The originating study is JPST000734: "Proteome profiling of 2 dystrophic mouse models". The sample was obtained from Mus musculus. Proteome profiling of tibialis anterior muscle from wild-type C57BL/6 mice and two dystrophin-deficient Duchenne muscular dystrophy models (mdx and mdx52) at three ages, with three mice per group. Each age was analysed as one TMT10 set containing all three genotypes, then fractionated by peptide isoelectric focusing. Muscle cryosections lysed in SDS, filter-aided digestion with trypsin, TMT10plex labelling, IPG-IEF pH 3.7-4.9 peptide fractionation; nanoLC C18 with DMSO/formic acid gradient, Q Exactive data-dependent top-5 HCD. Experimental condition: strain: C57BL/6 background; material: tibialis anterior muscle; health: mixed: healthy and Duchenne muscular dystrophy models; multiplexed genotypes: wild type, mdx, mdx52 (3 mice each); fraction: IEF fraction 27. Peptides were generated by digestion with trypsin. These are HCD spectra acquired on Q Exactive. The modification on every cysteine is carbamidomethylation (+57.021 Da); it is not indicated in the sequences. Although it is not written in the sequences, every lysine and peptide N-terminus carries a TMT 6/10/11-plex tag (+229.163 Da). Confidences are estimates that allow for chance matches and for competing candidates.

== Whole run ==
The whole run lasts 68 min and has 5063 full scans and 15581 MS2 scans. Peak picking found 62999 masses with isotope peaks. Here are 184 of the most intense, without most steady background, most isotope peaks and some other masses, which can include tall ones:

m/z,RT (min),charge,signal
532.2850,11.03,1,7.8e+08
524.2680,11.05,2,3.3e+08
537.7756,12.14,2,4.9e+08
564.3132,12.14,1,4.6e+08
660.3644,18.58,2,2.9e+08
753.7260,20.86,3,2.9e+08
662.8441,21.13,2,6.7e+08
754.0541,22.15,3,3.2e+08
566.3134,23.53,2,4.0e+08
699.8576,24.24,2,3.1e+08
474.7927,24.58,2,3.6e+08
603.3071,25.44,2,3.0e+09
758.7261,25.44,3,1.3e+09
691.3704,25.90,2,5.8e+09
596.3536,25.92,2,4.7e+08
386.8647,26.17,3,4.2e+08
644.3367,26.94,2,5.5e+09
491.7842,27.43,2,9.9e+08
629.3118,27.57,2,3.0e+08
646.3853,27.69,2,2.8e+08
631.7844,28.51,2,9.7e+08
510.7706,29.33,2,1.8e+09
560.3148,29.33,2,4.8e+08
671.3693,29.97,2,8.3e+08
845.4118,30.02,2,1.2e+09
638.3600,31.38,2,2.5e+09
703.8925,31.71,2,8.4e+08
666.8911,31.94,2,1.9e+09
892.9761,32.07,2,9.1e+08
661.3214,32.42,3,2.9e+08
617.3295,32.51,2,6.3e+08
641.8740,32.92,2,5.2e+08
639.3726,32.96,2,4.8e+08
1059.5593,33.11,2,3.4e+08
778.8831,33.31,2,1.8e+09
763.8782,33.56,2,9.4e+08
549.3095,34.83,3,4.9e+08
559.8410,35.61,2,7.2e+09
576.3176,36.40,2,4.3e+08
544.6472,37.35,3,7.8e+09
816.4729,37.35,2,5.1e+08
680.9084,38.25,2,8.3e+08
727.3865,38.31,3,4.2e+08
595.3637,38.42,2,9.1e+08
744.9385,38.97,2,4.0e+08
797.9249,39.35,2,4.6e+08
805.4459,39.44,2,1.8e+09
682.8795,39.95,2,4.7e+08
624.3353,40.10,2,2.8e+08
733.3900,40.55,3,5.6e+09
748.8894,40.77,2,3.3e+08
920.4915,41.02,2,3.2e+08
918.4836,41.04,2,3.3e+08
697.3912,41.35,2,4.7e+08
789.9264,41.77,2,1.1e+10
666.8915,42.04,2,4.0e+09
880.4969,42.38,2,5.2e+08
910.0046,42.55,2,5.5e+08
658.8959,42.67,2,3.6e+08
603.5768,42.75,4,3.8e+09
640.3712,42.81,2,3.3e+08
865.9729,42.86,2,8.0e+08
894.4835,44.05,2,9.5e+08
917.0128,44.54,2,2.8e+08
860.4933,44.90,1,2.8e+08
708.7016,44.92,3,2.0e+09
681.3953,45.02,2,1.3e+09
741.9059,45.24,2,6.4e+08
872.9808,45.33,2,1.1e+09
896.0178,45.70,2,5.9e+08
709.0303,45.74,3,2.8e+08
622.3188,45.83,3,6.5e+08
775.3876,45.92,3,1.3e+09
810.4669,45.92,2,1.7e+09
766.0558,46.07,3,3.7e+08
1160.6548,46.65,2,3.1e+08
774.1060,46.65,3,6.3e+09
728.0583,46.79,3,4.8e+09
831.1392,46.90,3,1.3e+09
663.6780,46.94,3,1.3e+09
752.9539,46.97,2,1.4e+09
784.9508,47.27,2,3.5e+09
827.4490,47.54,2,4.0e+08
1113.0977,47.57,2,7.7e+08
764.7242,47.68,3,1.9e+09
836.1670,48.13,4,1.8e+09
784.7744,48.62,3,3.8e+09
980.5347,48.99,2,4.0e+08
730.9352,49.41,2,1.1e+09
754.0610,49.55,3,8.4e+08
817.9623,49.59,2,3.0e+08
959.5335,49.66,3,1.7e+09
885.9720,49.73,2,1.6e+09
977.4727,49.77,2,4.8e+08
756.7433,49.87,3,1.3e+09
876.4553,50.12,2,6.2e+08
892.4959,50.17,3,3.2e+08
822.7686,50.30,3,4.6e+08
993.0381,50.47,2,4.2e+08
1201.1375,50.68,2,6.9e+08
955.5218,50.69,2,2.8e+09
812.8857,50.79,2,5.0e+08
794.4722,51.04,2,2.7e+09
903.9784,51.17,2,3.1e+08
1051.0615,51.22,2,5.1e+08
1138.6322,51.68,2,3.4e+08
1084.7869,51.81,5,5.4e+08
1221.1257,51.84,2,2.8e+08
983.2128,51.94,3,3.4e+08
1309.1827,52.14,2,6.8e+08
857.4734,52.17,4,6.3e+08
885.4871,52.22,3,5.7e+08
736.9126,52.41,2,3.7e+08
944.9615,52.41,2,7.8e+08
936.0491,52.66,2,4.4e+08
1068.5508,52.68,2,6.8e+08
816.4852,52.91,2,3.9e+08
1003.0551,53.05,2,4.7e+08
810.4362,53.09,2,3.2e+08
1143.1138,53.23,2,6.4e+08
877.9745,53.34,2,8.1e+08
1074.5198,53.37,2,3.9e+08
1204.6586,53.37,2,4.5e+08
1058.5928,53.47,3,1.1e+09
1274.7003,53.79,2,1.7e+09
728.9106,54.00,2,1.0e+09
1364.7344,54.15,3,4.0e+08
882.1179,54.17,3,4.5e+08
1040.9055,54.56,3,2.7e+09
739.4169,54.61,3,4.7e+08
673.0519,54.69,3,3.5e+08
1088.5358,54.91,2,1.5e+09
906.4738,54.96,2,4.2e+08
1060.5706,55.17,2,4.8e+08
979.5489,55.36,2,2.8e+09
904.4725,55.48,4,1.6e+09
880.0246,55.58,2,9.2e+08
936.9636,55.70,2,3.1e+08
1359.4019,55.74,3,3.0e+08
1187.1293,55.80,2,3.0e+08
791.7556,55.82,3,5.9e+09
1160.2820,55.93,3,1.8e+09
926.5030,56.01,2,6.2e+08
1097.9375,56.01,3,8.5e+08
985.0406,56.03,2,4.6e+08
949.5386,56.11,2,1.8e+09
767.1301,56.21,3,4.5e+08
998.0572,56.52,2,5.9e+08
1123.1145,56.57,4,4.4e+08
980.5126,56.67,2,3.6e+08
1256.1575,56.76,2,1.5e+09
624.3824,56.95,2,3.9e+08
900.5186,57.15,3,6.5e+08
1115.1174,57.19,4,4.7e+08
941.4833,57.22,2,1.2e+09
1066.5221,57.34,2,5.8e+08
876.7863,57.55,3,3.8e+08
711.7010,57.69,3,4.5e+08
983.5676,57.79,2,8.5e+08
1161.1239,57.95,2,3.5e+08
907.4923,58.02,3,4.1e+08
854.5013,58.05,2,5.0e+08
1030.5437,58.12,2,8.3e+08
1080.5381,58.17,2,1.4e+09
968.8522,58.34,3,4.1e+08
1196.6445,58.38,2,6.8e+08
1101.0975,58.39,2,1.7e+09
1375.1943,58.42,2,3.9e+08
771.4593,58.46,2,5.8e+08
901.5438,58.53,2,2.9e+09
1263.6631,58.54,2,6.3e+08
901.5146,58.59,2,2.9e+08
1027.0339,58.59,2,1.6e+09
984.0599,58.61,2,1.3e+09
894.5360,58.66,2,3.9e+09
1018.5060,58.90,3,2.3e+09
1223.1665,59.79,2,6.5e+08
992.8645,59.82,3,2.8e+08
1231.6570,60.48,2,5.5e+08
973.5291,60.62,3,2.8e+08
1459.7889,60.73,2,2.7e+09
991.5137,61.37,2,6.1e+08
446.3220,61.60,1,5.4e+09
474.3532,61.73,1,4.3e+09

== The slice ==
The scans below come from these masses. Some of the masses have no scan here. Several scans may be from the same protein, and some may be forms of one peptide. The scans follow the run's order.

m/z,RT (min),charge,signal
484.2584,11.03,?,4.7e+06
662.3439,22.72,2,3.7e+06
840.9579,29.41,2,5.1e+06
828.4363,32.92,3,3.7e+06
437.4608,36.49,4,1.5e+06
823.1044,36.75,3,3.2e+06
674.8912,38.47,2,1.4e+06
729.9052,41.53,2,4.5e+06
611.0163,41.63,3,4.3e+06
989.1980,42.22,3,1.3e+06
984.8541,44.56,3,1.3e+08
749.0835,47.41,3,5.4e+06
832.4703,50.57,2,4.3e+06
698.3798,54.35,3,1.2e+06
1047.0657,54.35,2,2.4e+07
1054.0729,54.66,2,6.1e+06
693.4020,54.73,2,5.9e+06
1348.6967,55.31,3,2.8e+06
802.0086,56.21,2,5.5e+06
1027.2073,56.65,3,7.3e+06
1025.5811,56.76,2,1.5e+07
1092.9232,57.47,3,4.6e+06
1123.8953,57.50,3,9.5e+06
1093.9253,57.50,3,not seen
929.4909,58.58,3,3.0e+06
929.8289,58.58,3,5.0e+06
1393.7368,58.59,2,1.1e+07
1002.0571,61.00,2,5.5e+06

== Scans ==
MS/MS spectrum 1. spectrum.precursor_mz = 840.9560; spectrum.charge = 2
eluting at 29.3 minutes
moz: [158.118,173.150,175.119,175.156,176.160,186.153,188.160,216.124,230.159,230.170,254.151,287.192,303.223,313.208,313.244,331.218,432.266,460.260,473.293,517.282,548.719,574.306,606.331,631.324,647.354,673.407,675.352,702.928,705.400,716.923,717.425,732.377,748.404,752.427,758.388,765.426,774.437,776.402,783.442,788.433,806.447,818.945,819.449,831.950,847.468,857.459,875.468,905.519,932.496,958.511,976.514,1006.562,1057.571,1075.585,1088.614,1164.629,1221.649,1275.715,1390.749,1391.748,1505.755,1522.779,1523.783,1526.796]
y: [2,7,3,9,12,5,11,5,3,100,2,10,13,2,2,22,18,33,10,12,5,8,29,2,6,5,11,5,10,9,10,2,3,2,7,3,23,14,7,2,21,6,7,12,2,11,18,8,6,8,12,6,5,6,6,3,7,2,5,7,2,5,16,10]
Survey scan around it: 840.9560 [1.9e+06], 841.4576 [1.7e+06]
Match: TEGGTTVTVKDD - 99%
Source protein: Myosin-1 (Myh1, Q5SX40)
Assigned peaks:
cleaved tag	230.170
a1	303.223
b1	331.218
a2	432.266
b2	460.260
int(KD)	473.293
b3	517.282
b4	574.306
y3	606.331
a5	647.354
int(TVKD)	673.407
b5	675.352
y4	705.400
b10²⁺	716.923
b10²⁺ M+1	717.425
a6	748.404
b6-H2O	758.388
b11-H2O²⁺	765.426
b11²⁺	774.437
b6	776.402
y5-H2O	788.433
y5	806.447
prec-H2O²⁺	831.950
a7	847.468
b7-H2O	857.459
b7	875.468
y6	905.519
b8-H2O	958.511
b8	976.514
y7	1006.562
b9-H2O	1057.571
b9	1075.585
y9	1164.629
y10	1221.649

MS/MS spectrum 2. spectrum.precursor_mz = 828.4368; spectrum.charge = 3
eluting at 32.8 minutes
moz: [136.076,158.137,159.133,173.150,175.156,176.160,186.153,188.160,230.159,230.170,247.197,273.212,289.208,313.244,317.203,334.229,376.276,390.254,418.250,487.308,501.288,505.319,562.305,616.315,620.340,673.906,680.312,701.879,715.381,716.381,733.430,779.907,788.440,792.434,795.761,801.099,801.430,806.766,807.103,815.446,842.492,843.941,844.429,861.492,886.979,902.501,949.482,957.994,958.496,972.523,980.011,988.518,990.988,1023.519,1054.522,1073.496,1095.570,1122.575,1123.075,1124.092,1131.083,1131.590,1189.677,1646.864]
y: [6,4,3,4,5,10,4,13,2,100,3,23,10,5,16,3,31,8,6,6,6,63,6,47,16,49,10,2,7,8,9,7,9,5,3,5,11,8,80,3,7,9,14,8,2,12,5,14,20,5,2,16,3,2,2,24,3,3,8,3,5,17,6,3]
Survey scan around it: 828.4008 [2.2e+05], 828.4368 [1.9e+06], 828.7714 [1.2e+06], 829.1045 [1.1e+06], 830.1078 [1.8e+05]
Match: STM[Oxidation]DVENDKQQLDEK - 99%
Source protein: Myosin-1 (Myh1, Q5SX40)
Assigned peaks:
cleaved tag	230.170
a1	289.208
b1	317.203
y1	376.276
a2	390.254
b2	418.250
y2-H2O	487.308
b3-CH4SO	501.288
y2	505.319
b4-CH4SO	616.315
y3	620.340
y7²⁺	673.906
b4	680.312
b5-CH4SO	715.381
int(ENDK)	716.381
y4	733.430
y9²⁺	788.440
prec-CH4SO³⁺	807.103
b6-CH4SO	844.429
y5	861.492
y11²⁺	902.501
y6-NH3	972.523
b14²⁺	1054.522
b8-CH4SO	1073.496

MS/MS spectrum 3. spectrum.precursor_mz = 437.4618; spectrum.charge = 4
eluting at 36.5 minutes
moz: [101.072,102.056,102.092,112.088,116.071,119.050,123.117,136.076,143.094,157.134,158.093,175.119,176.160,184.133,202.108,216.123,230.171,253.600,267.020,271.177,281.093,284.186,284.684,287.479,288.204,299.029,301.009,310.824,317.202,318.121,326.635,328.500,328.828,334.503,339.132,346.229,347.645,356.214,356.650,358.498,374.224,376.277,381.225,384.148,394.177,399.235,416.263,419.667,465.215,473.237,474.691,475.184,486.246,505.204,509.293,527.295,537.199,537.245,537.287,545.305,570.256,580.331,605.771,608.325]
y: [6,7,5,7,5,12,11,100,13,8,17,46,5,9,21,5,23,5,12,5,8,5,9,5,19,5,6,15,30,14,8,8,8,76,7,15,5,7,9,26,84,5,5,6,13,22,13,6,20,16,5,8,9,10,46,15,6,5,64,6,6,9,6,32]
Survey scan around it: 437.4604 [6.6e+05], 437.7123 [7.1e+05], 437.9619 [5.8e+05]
Match: SGYAIQADEEQLR and a potassium ion in place of a proton (+37.956 Da), position not fixed by the fragments - 90%
Source protein: Nuclear pore complex protein Nup54 (Nup54, Q8BTS4)
Assigned peaks:
imm(Q)	101.072
imm(E)	102.056
imm(R-NH3)	112.088
imm(Y)	136.076
y1-NH3	158.093
y1	175.119
cleaved tag	230.171
y2-NH3	271.177
y2	288.204
b1	317.202
a2	346.229
b2-H2O	356.214
b2	374.224
y3-NH3	399.235
y3	416.263
y8-NH3²⁺	505.204
a3	509.293
y4-H2O	527.295
b3	537.287
y4	545.305
y9²⁺	570.256
a4	580.331
b4	608.325

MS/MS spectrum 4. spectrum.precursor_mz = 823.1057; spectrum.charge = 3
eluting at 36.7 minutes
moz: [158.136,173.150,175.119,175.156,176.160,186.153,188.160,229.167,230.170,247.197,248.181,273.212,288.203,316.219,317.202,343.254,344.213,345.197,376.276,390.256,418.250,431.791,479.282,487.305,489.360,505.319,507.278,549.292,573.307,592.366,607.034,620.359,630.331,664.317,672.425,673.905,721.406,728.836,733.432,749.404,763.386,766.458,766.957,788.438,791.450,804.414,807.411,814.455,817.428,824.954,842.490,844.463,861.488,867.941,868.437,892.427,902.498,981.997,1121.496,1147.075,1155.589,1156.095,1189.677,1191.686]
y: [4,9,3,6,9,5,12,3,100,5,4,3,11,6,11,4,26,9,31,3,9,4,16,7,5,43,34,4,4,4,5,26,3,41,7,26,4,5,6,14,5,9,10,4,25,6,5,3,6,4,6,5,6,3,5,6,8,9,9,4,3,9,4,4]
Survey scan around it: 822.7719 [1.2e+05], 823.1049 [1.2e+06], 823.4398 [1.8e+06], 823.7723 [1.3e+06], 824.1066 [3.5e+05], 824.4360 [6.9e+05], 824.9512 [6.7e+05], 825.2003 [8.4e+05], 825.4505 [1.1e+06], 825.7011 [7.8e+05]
Relative to scan 2, the neutral mass is about 15.99 Da lighter. Shared peaks include that scan's b2, y1, y2, y4, y5, y7²⁺, y9²⁺ and y11²⁺. Shifted by that mass: that scan's b4 to 664.317.
Match: STMDVENDKQQLDEK - 99%
Source protein: Myosin-1 (Myh1, Q5SX40)
Assigned peaks:
cleaved tag	230.170
b1	317.202
y1	376.276
a2	390.256
b2	418.250
y2-H2O	487.305
y2	505.319
b3	549.292
b4	664.317
y7²⁺	673.905
y4	733.432
b5	763.386
y9²⁺	788.438
prec-NH3³⁺	817.428
y5-NH3	844.463
y5	861.488
b11²⁺	867.941
b11²⁺ M+1	868.437
b6	892.427
y11²⁺	902.498
b13²⁺	981.997
b8	1121.496

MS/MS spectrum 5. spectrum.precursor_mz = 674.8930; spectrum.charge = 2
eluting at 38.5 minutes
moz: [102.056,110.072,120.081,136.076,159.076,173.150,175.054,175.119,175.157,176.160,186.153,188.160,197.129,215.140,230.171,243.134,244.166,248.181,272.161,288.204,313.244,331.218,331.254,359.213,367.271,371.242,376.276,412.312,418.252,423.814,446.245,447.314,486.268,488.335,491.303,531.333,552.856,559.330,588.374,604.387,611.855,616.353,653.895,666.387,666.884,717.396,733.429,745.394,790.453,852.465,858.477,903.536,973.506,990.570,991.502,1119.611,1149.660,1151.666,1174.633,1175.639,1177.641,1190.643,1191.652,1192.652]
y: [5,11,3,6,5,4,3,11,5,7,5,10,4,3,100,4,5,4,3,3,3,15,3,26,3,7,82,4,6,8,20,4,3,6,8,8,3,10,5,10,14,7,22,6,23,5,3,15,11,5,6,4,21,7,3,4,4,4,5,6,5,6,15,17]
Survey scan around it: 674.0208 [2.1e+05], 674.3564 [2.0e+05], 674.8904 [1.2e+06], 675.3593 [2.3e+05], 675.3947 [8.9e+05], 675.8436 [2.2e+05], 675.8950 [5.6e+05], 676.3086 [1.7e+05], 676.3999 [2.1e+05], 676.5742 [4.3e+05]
Match: ESLGELDK - 99%
Source protein: Utrophin (Utrn, E9Q6R7)
Assigned peaks:
imm(E)	102.056
int(EL-CO)	215.140
cleaved tag	230.171
int(EL)	243.134
a1	331.218
b1	359.213
y1	376.276
a2	418.252
b2	446.245
y2	491.303
a3	531.333
b3	559.330
y3	604.387
b4	616.353
a5	717.396
y4	733.429
b5	745.394
y5	790.453
b6	858.477
y6	903.536
b7	973.506
y7	990.570

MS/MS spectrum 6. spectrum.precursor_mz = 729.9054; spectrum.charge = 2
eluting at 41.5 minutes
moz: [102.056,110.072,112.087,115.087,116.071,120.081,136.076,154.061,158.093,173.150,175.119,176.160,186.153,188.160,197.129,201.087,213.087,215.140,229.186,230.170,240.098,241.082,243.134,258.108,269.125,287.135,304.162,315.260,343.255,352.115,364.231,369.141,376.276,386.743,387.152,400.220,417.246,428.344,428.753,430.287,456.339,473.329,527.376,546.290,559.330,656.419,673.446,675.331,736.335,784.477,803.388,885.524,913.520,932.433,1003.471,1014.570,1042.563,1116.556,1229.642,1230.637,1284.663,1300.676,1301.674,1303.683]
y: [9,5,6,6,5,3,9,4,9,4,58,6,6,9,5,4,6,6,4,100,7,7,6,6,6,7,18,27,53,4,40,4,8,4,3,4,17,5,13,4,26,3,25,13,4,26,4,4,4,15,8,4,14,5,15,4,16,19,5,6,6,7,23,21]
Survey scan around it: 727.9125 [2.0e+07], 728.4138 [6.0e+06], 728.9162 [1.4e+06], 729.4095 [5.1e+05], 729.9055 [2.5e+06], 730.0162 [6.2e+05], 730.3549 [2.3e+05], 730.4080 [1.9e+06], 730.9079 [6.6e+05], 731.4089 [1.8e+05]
Match: LLAEQEELER - 99%
Source protein: Switch-associated protein 70 (Swap70, Q6A028)
Assigned peaks:
imm(E)	102.056
imm(R-NH3)	112.087
y1-NH3	158.093
y1	175.119
int(AE)	201.087
int(EL-CO)	215.140
cleaved tag	230.170
int(EQ-H2O)	240.098
int(EL)	243.134
int(EQ)	258.108
y2-NH3	287.135
y2	304.162
a1	315.260
b1	343.255
int(EQE-H2O)	369.141
int(EQE)	387.152
y3-NH3	400.220
y3	417.246
a2	428.344
b2	456.339
b3	527.376
y4	546.290
b4	656.419
y5	675.331
b5	784.477
y6	803.388
a6	885.524
b6	913.520
y7	932.433
y8	1003.471
a7	1014.570
b7	1042.563
y9	1116.556

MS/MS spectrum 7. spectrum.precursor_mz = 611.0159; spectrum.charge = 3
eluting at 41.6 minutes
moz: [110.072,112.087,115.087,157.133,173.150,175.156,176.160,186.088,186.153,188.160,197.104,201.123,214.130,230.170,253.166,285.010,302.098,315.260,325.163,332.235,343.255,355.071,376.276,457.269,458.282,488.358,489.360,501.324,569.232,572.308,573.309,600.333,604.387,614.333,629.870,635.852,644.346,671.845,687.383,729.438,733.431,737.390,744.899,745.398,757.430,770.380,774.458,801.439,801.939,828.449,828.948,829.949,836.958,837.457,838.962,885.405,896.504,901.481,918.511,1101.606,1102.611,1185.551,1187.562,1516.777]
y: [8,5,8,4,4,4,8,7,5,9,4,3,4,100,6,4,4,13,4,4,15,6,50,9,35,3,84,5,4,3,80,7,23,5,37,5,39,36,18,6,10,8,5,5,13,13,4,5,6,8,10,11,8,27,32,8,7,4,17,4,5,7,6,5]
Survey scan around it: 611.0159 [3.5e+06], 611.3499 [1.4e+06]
Match: LDDALRGQEDLK - 99%
Source protein: Myosin-1 (Myh1, Q5SX40) (or a close relative)
Assigned peaks:
imm(R-NH3)	112.087
int(GQ)	186.088
int(RG)	214.130
cleaved tag	230.170
int(DDA)	302.098
a1	315.260
b1	343.255
y1	376.276
b6²⁺	457.269
b2	458.282
y2	489.360
b3	573.309
y3	604.387
b9²⁺	614.333
y9²⁺	629.870
b4	644.346
b10²⁺	671.845
y10²⁺	687.383
a5	729.438
y4	733.431
y11²⁺	744.899
y11²⁺ M+1	745.398
b5	757.430
b6-NH3	896.504
y6-NH3	901.481
y6	918.511

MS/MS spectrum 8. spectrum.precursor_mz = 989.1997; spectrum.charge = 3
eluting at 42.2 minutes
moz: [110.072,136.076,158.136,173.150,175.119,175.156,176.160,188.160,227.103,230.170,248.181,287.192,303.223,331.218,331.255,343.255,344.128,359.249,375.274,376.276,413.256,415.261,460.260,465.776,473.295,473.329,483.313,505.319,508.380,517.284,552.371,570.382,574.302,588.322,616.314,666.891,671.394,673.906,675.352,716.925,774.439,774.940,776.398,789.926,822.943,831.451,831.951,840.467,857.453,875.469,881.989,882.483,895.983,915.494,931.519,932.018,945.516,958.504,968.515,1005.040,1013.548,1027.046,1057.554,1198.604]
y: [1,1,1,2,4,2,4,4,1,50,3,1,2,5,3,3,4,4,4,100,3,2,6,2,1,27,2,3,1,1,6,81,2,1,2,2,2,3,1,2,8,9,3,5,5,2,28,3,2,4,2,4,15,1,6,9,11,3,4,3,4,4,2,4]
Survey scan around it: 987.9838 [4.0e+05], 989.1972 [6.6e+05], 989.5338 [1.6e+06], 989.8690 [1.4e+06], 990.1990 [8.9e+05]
Against scan 1, this peptide measures about 1284.68 Da heavier. The peaks in common include that scan's b2, b3, b4, b5, b6, b7, b10²⁺ and b11²⁺.
Match: TEGGTTVTVKDDQVYPMN[Deamidated]PPK - 85%
Source protein: Myosin-1 (Myh1, Q5SX40)
Assigned peaks:
imm(Y)	136.076
cleaved tag	230.170
a1	303.223
b1	331.218
int(PMN[Deamidated])	344.128
y1-NH3	359.249
y1	376.276
b2	460.260
int(KD)	473.295
y2	473.329
b3	517.284
y3-H2O	552.371
y3	570.382
b4	574.302
y8²⁺	588.322
b5	675.352
b10²⁺	716.925
b11²⁺	774.439
b11²⁺ M+1	774.940
b6	776.398
b12-H2O²⁺	822.943
b12²⁺	831.951
b7-H2O	857.453
b7	875.469
b13²⁺	895.983
b14²⁺	945.516
b8-H2O	958.504
b15²⁺	1027.046
b18²⁺	1198.604

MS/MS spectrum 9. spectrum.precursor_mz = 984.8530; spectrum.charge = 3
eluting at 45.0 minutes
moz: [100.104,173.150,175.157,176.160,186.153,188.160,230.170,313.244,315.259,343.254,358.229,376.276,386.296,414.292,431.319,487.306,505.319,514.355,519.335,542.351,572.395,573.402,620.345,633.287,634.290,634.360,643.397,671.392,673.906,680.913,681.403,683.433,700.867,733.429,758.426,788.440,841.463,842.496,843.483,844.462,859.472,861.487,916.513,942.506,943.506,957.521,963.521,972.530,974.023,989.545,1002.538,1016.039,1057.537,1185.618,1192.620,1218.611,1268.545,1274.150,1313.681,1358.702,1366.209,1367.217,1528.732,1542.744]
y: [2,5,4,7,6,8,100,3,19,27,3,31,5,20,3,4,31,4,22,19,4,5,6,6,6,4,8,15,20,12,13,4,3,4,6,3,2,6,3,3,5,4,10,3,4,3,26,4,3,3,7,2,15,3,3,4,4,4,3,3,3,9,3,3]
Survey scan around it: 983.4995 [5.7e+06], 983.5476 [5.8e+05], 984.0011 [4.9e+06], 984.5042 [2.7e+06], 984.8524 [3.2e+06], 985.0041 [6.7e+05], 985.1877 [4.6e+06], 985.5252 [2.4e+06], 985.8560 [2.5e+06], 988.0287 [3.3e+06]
Match: unknown

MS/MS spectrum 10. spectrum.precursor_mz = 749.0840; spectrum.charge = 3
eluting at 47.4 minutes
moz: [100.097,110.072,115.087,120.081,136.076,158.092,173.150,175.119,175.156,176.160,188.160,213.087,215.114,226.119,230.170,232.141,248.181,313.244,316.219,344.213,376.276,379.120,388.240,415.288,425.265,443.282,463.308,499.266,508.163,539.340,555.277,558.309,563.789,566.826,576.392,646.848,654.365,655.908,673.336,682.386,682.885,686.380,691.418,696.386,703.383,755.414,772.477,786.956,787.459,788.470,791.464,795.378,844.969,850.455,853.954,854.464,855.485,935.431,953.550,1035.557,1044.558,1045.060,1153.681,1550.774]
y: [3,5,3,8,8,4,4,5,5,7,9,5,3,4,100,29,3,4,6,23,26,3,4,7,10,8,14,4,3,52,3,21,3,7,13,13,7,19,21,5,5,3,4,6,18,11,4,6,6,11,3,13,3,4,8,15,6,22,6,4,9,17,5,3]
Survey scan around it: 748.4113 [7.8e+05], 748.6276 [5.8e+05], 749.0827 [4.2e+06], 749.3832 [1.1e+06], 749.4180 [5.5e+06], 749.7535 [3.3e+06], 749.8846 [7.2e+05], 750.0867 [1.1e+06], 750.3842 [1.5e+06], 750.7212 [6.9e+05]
Match: NVDDFDKVVTDYK - 99%
Source protein: Coiled-coil domain-containing protein 141 (Ccdc141, E9Q8Q6)
Assigned peaks:
imm(F)	120.081
imm(Y)	136.076
cleaved tag	230.170
a1	316.219
b1	344.213
y1	376.276
a2	415.288
b2	443.282
y2	539.340
b3	558.309
b7²⁺	646.848
y3	654.365
y7²⁺	655.908
b4	673.336
b8²⁺	696.386
y4	755.414
y9²⁺	786.956
y9²⁺ M+1	787.459
b11²⁺	853.954
b6	935.431
y6	953.550

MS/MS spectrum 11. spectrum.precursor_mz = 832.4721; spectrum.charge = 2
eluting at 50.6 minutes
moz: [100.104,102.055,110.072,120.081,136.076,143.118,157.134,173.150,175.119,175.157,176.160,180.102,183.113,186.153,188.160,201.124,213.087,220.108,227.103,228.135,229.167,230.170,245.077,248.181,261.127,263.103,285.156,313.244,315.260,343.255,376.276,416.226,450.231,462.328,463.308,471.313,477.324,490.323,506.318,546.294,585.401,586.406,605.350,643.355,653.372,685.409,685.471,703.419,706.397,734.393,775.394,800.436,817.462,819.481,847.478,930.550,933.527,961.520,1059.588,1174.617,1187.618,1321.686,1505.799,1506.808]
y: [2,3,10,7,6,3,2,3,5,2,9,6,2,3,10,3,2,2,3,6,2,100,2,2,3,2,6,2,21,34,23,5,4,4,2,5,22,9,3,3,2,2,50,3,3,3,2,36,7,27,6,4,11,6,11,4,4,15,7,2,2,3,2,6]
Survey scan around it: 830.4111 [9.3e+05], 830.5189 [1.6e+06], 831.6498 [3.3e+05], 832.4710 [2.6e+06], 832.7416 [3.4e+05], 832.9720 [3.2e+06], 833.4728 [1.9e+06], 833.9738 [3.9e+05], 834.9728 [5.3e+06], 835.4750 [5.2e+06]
Match: LFDEINPETK - 99%
Source protein: Protein Z-dependent protease inhibitor (Serpina10, Q8R121)
Assigned peaks:
imm(E)	102.055
imm(F)	120.081
int(PE)	227.103
int(IN)	228.135
cleaved tag	230.170
int(DE)	245.077
int(FD)	263.103
a1	315.260
b1	343.255
y1	376.276
a2	462.328
y2	477.324
b2	490.323
b3	605.350
y4-H2O	685.409
y4	703.419
a4	706.397
b4	734.393
y5-NH3	800.436
y5	817.462
a5	819.481
b5	847.478
y6	930.550
a6	933.527
b6	961.520
y7	1059.588
y8	1174.617
b8	1187.618
y9	1321.686

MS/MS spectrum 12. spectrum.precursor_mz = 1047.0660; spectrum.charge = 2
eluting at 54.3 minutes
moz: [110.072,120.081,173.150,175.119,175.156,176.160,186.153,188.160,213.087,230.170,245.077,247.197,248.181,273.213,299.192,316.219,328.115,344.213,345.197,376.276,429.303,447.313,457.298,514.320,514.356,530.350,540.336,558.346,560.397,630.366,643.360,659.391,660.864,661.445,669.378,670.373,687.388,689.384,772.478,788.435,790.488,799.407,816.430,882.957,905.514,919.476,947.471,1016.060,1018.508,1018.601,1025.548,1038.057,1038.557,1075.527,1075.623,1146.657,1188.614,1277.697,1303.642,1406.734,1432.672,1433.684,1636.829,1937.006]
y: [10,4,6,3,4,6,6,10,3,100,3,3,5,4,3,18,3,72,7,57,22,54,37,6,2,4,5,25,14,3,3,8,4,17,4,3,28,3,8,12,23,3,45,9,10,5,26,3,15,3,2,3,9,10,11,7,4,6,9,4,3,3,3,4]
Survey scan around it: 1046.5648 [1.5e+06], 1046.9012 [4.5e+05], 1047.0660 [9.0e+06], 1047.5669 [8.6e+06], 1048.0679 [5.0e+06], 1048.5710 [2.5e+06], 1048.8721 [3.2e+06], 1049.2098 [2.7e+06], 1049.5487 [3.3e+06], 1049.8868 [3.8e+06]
Match: NLTEEMAGLDETIAK - 99%
Source protein: Myosin-1 (Myh1, Q5SX40) (or a close relative)
Assigned peaks:
cleaved tag	230.170
int(DE)	245.077
a1	316.219
b1	344.213
y1	376.276
a2	429.303
y2	447.313
b2	457.298
a3	530.350
b3-H2O	540.336
b3	558.346
y3	560.397
a4	659.391
y4	661.445
b4-H2O	669.378
b4	687.388
y5-H2O	772.478
a5	788.435
y5	790.488
b5-NH3	799.407
b5	816.430
y6	905.514
a6	919.476
b6	947.471
b7	1018.508
y7	1018.601
prec-H2O²⁺	1038.057
prec-NH3²⁺	1038.557
b8	1075.527
y8	1075.623
y9	1146.657
b9	1188.614
y10	1277.697
b10	1303.642
y11	1406.734
b11	1432.672
b11 M+1	1433.684
y13	1636.829

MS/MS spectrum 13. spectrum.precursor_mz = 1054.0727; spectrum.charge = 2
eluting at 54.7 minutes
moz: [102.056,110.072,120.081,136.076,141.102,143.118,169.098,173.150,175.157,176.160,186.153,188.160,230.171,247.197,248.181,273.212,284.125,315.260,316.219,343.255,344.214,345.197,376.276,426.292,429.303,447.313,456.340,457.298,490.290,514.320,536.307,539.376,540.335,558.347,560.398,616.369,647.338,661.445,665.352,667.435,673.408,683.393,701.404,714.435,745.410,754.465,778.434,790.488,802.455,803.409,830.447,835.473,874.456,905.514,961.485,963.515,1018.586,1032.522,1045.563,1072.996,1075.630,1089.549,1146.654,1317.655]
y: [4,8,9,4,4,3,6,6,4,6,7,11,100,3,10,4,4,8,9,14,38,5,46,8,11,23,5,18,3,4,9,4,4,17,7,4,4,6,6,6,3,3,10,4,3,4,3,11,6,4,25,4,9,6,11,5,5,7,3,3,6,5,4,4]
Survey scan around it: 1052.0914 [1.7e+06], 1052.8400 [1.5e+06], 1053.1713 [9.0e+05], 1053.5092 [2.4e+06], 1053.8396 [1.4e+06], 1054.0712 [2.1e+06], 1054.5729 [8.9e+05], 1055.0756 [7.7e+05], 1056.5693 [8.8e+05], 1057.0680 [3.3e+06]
Compared with scan 12, the neutral mass is about 14.01 Da heavier. The peaks in common include that scan's y1, y2, y3, y4, y5, y6, y8 and y9. Shifted by that mass: scan 12's b4 to 701.404, b5 to 830.447, b6 to 961.485, b7 to 1032.522, b8 to 1089.549.
Match: NLTE[Methyl]EMAGLDETIAK - 90%
Source protein: Myosin-1 (Myh1, Q5SX40) (or a close relative)
Assigned peaks:
imm(E)	102.056
cleaved tag	230.171
a1	316.219
b1	344.214
y1	376.276
a2	429.303
y2	447.313
b2	457.298
b3-H2O	540.335
b3	558.347
y3	560.398
y4	661.445
a4	673.408
b4-H2O	683.393
b4	701.404
y5	790.488
a5	802.455
b5	830.447
y6	905.514
b6	961.485
b7	1032.522
prec-NH3²⁺	1045.563
y8	1075.630
b8	1089.549
y9	1146.654
b10	1317.655

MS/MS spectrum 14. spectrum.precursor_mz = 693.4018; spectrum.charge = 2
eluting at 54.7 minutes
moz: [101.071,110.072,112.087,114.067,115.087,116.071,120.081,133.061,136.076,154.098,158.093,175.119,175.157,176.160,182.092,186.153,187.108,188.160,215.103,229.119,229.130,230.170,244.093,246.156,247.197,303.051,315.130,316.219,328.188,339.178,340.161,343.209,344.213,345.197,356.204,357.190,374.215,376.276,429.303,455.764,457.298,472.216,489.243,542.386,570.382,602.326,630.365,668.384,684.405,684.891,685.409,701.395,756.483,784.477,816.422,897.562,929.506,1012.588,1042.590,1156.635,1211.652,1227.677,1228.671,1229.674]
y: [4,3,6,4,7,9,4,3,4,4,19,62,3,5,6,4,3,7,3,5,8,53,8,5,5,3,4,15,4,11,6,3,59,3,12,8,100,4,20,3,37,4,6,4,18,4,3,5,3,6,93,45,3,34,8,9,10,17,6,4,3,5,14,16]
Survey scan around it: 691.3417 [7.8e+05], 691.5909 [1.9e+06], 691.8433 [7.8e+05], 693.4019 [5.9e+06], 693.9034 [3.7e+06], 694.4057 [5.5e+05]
Match: NLLDVIDQAR - 99%
Source protein: Focal adhesion kinase 1 (Ptk2, P34152)
Assigned peaks:
imm(Q)	101.071
imm(R-NH3)	112.087
y1-NH3	158.093
y1	175.119
int(DV-CO)	187.108
int(DV)	215.103
int(LD)	229.119
y2-NH3	229.130
cleaved tag	230.170
int(DQ)	244.093
y2	246.156
int(DQA)	315.130
a1	316.219
int(LDV)	328.188
b1	344.213
y3-H2O	356.204
y3-NH3	357.190
y3	374.215
a2	429.303
b2	457.298
y4-NH3	472.216
y4	489.243
a3	542.386
b3	570.382
y5	602.326
b4-NH3	668.384
prec-NH3²⁺	684.891
b4	685.409
y6	701.395
a5	756.483
b5	784.477
y7	816.422
b6	897.562
y8	929.506
b7	1012.588
y9	1042.590

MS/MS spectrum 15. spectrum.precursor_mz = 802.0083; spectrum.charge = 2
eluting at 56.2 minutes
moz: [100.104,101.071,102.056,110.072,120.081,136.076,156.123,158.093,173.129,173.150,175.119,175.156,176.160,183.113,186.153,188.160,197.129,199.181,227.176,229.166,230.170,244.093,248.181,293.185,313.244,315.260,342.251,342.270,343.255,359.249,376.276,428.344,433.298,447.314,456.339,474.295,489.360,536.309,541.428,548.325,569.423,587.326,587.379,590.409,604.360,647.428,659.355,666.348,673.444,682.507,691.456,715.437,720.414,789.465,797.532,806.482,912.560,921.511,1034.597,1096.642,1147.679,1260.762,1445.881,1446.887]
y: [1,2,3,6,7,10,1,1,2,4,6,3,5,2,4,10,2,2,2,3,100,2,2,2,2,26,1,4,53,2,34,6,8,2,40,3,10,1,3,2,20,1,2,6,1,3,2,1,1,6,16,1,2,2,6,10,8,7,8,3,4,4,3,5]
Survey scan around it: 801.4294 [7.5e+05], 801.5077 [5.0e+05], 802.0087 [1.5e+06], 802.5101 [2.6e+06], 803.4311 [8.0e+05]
Match: IIILDDTTLK - 99%
Source protein: Ras-related protein Rab-7b (Rab7b, Q8VEA8)
Assigned peaks:
int(II-CO)	199.181
int(II)	227.176
cleaved tag	230.170
a1	315.260
b1	343.255
y1-NH3	359.249
y1	376.276
a2	428.344
b2	456.339
y2	489.360
a3	541.428
b3	569.423
y3	590.409
y4-H2O	673.444
b4	682.507
y4	691.456
b5	797.532
y5	806.482
b6	912.560
y6	921.511
y7	1034.597
b8-H2O	1096.642
y8	1147.679
y9	1260.762

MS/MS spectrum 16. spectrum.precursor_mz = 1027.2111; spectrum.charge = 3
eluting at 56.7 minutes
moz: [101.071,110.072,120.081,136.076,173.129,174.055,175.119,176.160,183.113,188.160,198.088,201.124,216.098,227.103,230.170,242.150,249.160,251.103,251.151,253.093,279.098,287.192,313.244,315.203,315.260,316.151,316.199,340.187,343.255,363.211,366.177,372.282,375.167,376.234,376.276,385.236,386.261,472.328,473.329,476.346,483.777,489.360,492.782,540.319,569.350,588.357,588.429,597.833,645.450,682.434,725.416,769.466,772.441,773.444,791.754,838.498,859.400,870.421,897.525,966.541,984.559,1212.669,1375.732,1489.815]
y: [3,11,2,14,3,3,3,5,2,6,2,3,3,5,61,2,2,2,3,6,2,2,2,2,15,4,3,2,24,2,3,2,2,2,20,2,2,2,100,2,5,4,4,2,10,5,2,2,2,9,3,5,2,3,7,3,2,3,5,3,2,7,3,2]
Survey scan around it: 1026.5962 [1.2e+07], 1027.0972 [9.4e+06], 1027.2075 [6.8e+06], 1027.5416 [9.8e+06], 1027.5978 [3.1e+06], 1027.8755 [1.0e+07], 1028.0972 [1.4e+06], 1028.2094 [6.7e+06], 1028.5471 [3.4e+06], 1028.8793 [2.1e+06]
Match: IPELSQSLDYIQVM[Oxidation]TYDLHDPK - 99%
Source protein: Chitinase-like protein 3 (Chil3, O35744) (or a close relative)
Assigned peaks:
imm(Q)	101.071
imm(H)	110.072
imm(Y)	136.076
int(LS-CO)	173.129
int(LS-H2O)	183.113
int(SQ-H2O)	198.088
int(LS)	201.124
int(SQ)	216.098
int(PE)	227.103
cleaved tag	230.170
int(IQ)	242.150
int(DY-CO)	251.103
int(LH)	251.151
int(HD)	253.093
int(DY)	279.098
a1	315.260
int(SLD)	316.151
int(PEL)	340.187
b1	343.255
y4²⁺	363.211
int(DLH)	366.177
int(QVM[Oxidation])	375.167
y1	376.276
y2	473.329
b3	569.350
y3	588.357
b4	682.434
y4	725.416
b5	769.466
y5	838.498
b6	897.525
b7-H2O	966.541
b7	984.559
b9	1212.669
b10	1375.732

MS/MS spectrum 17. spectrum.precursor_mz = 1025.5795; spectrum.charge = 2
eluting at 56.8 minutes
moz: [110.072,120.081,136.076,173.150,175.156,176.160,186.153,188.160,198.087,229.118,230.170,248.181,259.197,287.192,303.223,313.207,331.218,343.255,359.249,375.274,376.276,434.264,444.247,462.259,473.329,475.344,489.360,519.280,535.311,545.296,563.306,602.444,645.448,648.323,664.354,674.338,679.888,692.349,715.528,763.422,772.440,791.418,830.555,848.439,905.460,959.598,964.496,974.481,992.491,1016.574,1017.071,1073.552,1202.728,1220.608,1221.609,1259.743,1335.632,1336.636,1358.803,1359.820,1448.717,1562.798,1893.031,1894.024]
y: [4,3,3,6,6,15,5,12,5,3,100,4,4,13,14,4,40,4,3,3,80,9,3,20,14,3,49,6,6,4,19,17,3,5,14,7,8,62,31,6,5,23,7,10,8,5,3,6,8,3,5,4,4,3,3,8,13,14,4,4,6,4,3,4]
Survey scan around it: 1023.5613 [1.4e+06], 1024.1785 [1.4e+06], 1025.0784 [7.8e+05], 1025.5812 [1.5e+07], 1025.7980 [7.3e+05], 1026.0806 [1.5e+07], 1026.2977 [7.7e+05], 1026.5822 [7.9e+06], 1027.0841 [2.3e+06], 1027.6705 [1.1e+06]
Match: TMTEVGGSVEDLILK - 99%
Source protein: Cathepsin D (Ctsd, P18242)
Assigned peaks:
int(EV)	229.118
cleaved tag	230.170
a1	303.223
b1	331.218
y1-NH3	359.249
y1	376.276
a2	434.264
b2-H2O	444.247
b2	462.259
y2	489.360
a3	535.311
b3-H2O	545.296
b3	563.306
y3	602.444
a4	664.354
b4-H2O	674.338
b4	692.349
y4	715.528
a5	763.422
b5	791.418
y5	830.555
b6	848.439
b7	905.460
y6	959.598
a8	964.496
b8-H2O	974.481
b8	992.491
prec-H2O²⁺	1016.574
prec-NH3²⁺	1017.071
b9-H2O	1073.552
y9	1202.728
b10	1220.608
b10 M+1	1221.609
y10	1259.743
b11	1335.632
b11 M+1	1336.636
y11	1358.803
b12	1448.717

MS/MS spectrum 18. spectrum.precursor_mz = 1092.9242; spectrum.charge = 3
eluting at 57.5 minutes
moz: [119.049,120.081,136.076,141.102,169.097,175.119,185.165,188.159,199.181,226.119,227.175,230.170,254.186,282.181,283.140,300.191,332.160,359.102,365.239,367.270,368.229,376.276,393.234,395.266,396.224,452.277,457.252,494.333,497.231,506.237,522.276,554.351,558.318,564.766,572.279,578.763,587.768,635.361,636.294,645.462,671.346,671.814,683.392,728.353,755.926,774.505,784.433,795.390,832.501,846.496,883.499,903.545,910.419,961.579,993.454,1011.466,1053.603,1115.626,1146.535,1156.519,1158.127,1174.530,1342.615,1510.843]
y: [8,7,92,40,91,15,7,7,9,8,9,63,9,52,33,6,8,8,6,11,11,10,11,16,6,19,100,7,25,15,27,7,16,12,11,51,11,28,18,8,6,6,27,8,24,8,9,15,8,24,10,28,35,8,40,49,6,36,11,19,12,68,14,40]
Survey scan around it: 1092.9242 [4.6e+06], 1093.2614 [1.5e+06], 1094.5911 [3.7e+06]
Match: YELCDTYPALLVVPANIPDEELKR - 99%
Source protein: Phosphatidylinositol-3,5-bisphosphate 3-phosphatase MTMR2 (Mtmr2, Q9Z2D1)
Assigned peaks:
imm(Y)	136.076
int(PA-CO)	141.102
int(PA)	169.097
y1	175.119
int(LL-CO)	199.181
int(LL)	227.175
cleaved tag	230.170
int(PAL)	282.181
int(PAN)	283.140
int(YPA)	332.160
a1	365.239
b1	393.234
int(PALL)	395.266
int(PANI)	396.224
y5²⁺	452.277
int(PALLV)	494.333
b2	522.276
y7²⁺	558.318
b3	635.361
y3	645.462
y11²⁺	755.926
y4	774.505
b4	795.390
y5	903.545
b5	910.419
b6-H2O	993.454
b6	1011.466
y7	1115.626
a7	1146.535
b7-H2O	1156.519
b7	1174.530
b9	1342.615
y11	1510.843

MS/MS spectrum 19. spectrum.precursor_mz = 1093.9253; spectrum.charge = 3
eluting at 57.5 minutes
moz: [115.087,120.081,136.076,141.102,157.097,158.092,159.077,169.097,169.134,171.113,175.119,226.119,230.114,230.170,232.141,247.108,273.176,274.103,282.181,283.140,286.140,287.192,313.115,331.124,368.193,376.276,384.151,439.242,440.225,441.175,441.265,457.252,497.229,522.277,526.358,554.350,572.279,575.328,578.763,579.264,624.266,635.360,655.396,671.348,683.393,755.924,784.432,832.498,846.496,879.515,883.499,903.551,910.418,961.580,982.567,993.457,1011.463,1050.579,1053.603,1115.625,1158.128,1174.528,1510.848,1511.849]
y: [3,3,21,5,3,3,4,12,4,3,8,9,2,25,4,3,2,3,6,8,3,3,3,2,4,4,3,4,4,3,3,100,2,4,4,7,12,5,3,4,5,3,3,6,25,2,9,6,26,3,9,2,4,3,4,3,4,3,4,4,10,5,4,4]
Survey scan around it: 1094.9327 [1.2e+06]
Match: YELCDTYPALLVVPANIPDEELKR as its M+3 isotope - 85%
Source protein: Phosphatidylinositol-3,5-bisphosphate 3-phosphatase MTMR2 (Mtmr2, Q9Z2D1)
Assigned peaks:
imm(Y)	136.076
y1-NH3	158.092
y1	175.119
cleaved tag	230.170
int(PAL)	282.181
int(PAN)	283.140
b2	522.277
b3	635.360
y11²⁺	755.924
y5	903.551
b5	910.418
b6-H2O	993.457
b6	1011.463
y7	1115.625
b7	1174.528
y11	1510.848
y11 M+1	1511.849

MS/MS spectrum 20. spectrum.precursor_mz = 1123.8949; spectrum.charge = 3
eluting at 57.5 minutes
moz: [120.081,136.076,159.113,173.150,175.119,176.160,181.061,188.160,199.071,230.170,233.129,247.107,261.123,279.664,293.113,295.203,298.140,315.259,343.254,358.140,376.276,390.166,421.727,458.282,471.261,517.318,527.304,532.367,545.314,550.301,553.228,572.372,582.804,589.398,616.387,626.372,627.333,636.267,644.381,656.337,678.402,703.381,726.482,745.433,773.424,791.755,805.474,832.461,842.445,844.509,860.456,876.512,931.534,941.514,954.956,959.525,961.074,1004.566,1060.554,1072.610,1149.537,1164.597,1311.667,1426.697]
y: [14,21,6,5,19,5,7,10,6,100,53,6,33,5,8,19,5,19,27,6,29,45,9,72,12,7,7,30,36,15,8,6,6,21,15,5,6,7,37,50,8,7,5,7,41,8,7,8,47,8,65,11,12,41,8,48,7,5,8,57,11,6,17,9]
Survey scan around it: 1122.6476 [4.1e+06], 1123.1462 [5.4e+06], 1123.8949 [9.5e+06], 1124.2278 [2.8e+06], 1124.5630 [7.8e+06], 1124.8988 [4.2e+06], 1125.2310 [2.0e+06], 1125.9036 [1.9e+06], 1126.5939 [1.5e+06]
Match: LDSVESVLPYEYTAFDFCQASEGKR - 99%
Source protein: Transmembrane 9 superfamily member 2 (Tm9sf2, P58021)
Assigned peaks:
imm(F)	120.081
imm(Y)	136.076
y1	175.119
cleaved tag	230.170
int(PY-CO)	233.129
int(PY)	261.123
int(YE)	293.113
y3²⁺	295.203
a1	315.259
b1	343.254
int(PYE)	390.166
b2	458.282
a3	517.318
b3-H2O	527.304
b3	545.314
int(PYEY)	553.228
y3-NH3	572.372
y8²⁺	582.804
y3	589.398
a4	616.387
b4-H2O	626.372
b4	644.381
y9²⁺	656.337
a5	745.433
b5	773.424
y5	805.474
a6	832.461
b6-H2O	842.445
b6	860.456
y6	876.512
a7	931.534
b7-H2O	941.514
y14²⁺	954.956
b7	959.525
y7	1004.566
b8	1072.610
y17²⁺	1149.537
y8	1164.597
y9	1311.667
y10	1426.697

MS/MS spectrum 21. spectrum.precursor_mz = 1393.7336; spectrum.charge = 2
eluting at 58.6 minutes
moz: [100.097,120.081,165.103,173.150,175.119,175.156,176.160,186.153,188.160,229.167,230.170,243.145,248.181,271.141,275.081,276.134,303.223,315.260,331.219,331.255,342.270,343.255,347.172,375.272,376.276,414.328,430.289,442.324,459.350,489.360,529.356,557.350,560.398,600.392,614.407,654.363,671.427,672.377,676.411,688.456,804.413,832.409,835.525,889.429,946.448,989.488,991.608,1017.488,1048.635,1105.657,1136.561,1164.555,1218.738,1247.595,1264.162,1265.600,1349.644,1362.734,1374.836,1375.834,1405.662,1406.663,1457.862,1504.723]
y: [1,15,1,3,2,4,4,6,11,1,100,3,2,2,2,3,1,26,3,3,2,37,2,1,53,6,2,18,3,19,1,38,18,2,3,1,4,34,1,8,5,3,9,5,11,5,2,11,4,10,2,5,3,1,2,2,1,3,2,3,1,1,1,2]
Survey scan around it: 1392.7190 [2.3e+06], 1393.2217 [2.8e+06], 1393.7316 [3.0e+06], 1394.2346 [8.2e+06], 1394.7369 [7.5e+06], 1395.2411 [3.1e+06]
Match: IVDDCGGAFTM[Oxidation]GVIGGGVFQAIK - 99%
Source protein: Mitochondrial import inner membrane translocase subunit Tim17-B (Timm17b, Q9Z0V7)
Assigned peaks:
imm(F)	120.081
cleaved tag	230.170
int(GGGV)	271.141
int(CGG)	275.081
int(FQ)	276.134
a1	315.260
b1	343.255
int(FQA)	347.172
y1	376.276
a2	414.328
b2	442.324
y2	489.360
a3	529.356
b3	557.350
y3	560.398
b4-H2O	654.363
y4-NH3	671.427
b4	672.377
y4	688.456
a5	804.413
b5	832.409
y5	835.525
b6	889.429
b7	946.448
a8	989.488
y7	991.608
b8	1017.488
y8	1048.635
y9	1105.657
a9	1136.561
b9	1164.555
y10	1218.738
b10-H2O	1247.595
b10	1265.600
y12	1374.836
y12 M+1	1375.834
b12-CH4SO	1405.662
b12-CH4SO M+1	1406.663
y13-CH4SO	1457.862
b13-CH4SO	1504.723

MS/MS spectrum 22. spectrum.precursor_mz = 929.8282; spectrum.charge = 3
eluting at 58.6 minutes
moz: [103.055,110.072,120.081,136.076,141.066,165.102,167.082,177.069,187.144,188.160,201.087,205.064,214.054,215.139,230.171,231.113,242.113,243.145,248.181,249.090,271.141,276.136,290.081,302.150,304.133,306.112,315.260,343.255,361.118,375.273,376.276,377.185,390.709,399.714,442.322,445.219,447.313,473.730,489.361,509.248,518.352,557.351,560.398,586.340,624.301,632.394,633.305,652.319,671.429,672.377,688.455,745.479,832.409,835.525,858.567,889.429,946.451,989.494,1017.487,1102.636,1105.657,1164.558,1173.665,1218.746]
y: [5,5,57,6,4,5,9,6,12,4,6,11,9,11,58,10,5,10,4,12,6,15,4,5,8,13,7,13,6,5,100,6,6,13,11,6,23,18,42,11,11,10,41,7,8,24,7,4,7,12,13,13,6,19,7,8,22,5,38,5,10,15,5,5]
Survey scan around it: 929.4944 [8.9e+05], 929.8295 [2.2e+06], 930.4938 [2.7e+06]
Match: IVDDCGGAFTM[Oxidation]GVIGGGVFQAIK as its M+1 isotope - 99%
Source protein: Mitochondrial import inner membrane translocase subunit Tim17-B (Timm17b, Q9Z0V7)
Assigned peaks:
imm(F)	120.081
int(M[Oxidation]G-CO)	177.069
int(M[Oxidation]G)	205.064
cleaved tag	230.171
int(TM[Oxidation])	249.090
int(GGGV)	271.141
int(FQ)	276.136
int(M[Oxidation]GV)	304.133
int(TM[Oxidation]G)	306.112
a1	315.260
b1	343.255
y1	376.276
int(GAFT)	377.185
b2	442.322
y2	489.361
b3	557.351
y3	560.398
y4-NH3	671.429
b4	672.377
y4	688.455
b5	832.409
y5	835.525
b6	889.429
b7	946.451
a8	989.494
b8	1017.487
y9	1105.657
b9	1164.558
y10	1218.746

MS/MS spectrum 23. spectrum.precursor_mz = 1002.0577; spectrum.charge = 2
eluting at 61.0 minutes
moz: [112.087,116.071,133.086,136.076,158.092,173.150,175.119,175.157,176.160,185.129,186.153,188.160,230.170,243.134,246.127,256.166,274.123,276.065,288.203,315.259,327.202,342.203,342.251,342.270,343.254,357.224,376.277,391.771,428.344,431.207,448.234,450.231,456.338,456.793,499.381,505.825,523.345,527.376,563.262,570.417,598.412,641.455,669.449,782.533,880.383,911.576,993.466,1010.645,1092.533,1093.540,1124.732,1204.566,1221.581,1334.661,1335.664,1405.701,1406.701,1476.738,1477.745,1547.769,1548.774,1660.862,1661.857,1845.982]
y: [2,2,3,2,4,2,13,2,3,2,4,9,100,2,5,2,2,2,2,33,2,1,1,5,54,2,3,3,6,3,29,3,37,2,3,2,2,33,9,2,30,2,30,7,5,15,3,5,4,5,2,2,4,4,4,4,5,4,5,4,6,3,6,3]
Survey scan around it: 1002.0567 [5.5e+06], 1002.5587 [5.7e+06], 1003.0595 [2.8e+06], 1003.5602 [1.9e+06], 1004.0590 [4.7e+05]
Match: ILAAAIEVLSTEDCIR - 99%
Source protein: Probable proline--tRNA ligase, mitochondrial (Pars2, Q8CFI5)
Assigned peaks:
imm(R-NH3)	112.087
y1-NH3	158.092
y1	175.119
int(LA)	185.129
cleaved tag	230.170
int(IE)	243.134
int(CI-CO)	246.127
int(LAA)	256.166
int(CI)	274.123
int(DC)	276.065
y2	288.203
a1	315.259
int(LAAA)	327.202
int(IEV)	342.203
b1	343.254
a2	428.344
y3-NH3	431.207
y3	448.234
b2	456.338
a3	499.381
b3	527.376
y4	563.262
a4	570.417
b4	598.412
a5	641.455
b5	669.449
b6	782.533
y7	880.383
b7	911.576
y8	993.466
b8	1010.645
y9	1092.533
y9 M+1	1093.540
y10	1221.581
y11	1334.661
y11 M+1	1335.664
y12	1405.701
y12 M+1	1406.701
y13	1476.738
y13 M+1	1477.745
y14	1547.769
y14 M+1	1548.774
y15	1660.862
y15 M+1	1661.857

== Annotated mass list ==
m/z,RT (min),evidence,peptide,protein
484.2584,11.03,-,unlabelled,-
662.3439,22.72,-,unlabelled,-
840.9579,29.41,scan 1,TEGGTTVTVKDD,Myh1
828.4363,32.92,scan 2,STM[Oxidation]DVENDKQQLDEK,Myh1
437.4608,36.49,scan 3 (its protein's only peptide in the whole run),SGYAIQADEEQLR + a potassium ion in place of a proton (+37.956 Da) (site open),Nup54 (rests on one peptide)
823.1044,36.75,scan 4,STMDVENDKQQLDEK,Myh1
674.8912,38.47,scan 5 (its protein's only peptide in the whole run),ESLGELDK,Utrn (rests on one peptide)
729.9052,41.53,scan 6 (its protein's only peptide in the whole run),LLAEQEELER,Swap70 (rests on one peptide)
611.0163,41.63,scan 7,LDDALRGQEDLK,Myh1 (or a close relative)
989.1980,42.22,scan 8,TEGGTTVTVKDDQVYPMN[Deamidated]PPK,Myh1
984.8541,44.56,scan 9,unlabelled,-
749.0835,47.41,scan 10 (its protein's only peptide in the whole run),NVDDFDKVVTDYK,Ccdc141 (rests on one peptide)
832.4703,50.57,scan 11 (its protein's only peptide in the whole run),LFDEINPETK,Serpina10 (rests on one peptide)
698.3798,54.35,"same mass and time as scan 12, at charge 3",NLTEEMAGLDETIAK,Myh1 (or a close relative)
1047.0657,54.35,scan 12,NLTEEMAGLDETIAK,Myh1 (or a close relative)
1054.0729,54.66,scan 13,NLTE[Methyl]EMAGLDETIAK,Myh1 (or a close relative)
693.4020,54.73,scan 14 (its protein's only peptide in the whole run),NLLDVIDQAR,Ptk2 (rests on one peptide)
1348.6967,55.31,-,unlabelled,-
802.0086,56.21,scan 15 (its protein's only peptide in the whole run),IIILDDTTLK,Rab7b (rests on one peptide)
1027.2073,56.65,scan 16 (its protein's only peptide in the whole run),IPELSQSLDYIQVM[Oxidation]TYDLHDPK,Chil3 (or a close relative) (rests on one peptide)
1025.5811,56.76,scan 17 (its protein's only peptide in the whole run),TMTEVGGSVEDLILK,Ctsd (rests on one peptide)
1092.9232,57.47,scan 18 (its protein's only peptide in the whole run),YELCDTYPALLVVPANIPDEELKR,Mtmr2 (rests on one peptide)
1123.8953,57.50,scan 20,LDSVESVLPYEYTAFDFCQASEGKR,Tm9sf2
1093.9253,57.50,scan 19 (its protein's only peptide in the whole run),YELCDTYPALLVVPANIPDEELKR as its M+3 isotope,Mtmr2 (rests on one peptide)
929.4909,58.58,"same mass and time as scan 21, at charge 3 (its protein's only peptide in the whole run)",IVDDCGGAFTM[Oxidation]GVIGGGVFQAIK,Timm17b (rests on one peptide)
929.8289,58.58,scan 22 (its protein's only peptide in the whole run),IVDDCGGAFTM[Oxidation]GVIGGGVFQAIK as its M+1 isotope,Timm17b (rests on one peptide)
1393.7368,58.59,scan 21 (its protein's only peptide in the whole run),IVDDCGGAFTM[Oxidation]GVIGGGVFQAIK,Timm17b (rests on one peptide)
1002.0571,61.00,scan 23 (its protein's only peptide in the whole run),ILAAAIEVLSTEDCIR,Pars2 (rests on one peptide)

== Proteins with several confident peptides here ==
- Scans 1, 2, 4, 7, 8, 12 and 13: 5 peptides of Myosin-1 (Myh1, Q5SX40). These scans cover residues 64-84, 984-998, 1072-1086 and 1664-1675 of its 1942 residues. 2 of the peptides could also come from a close relative.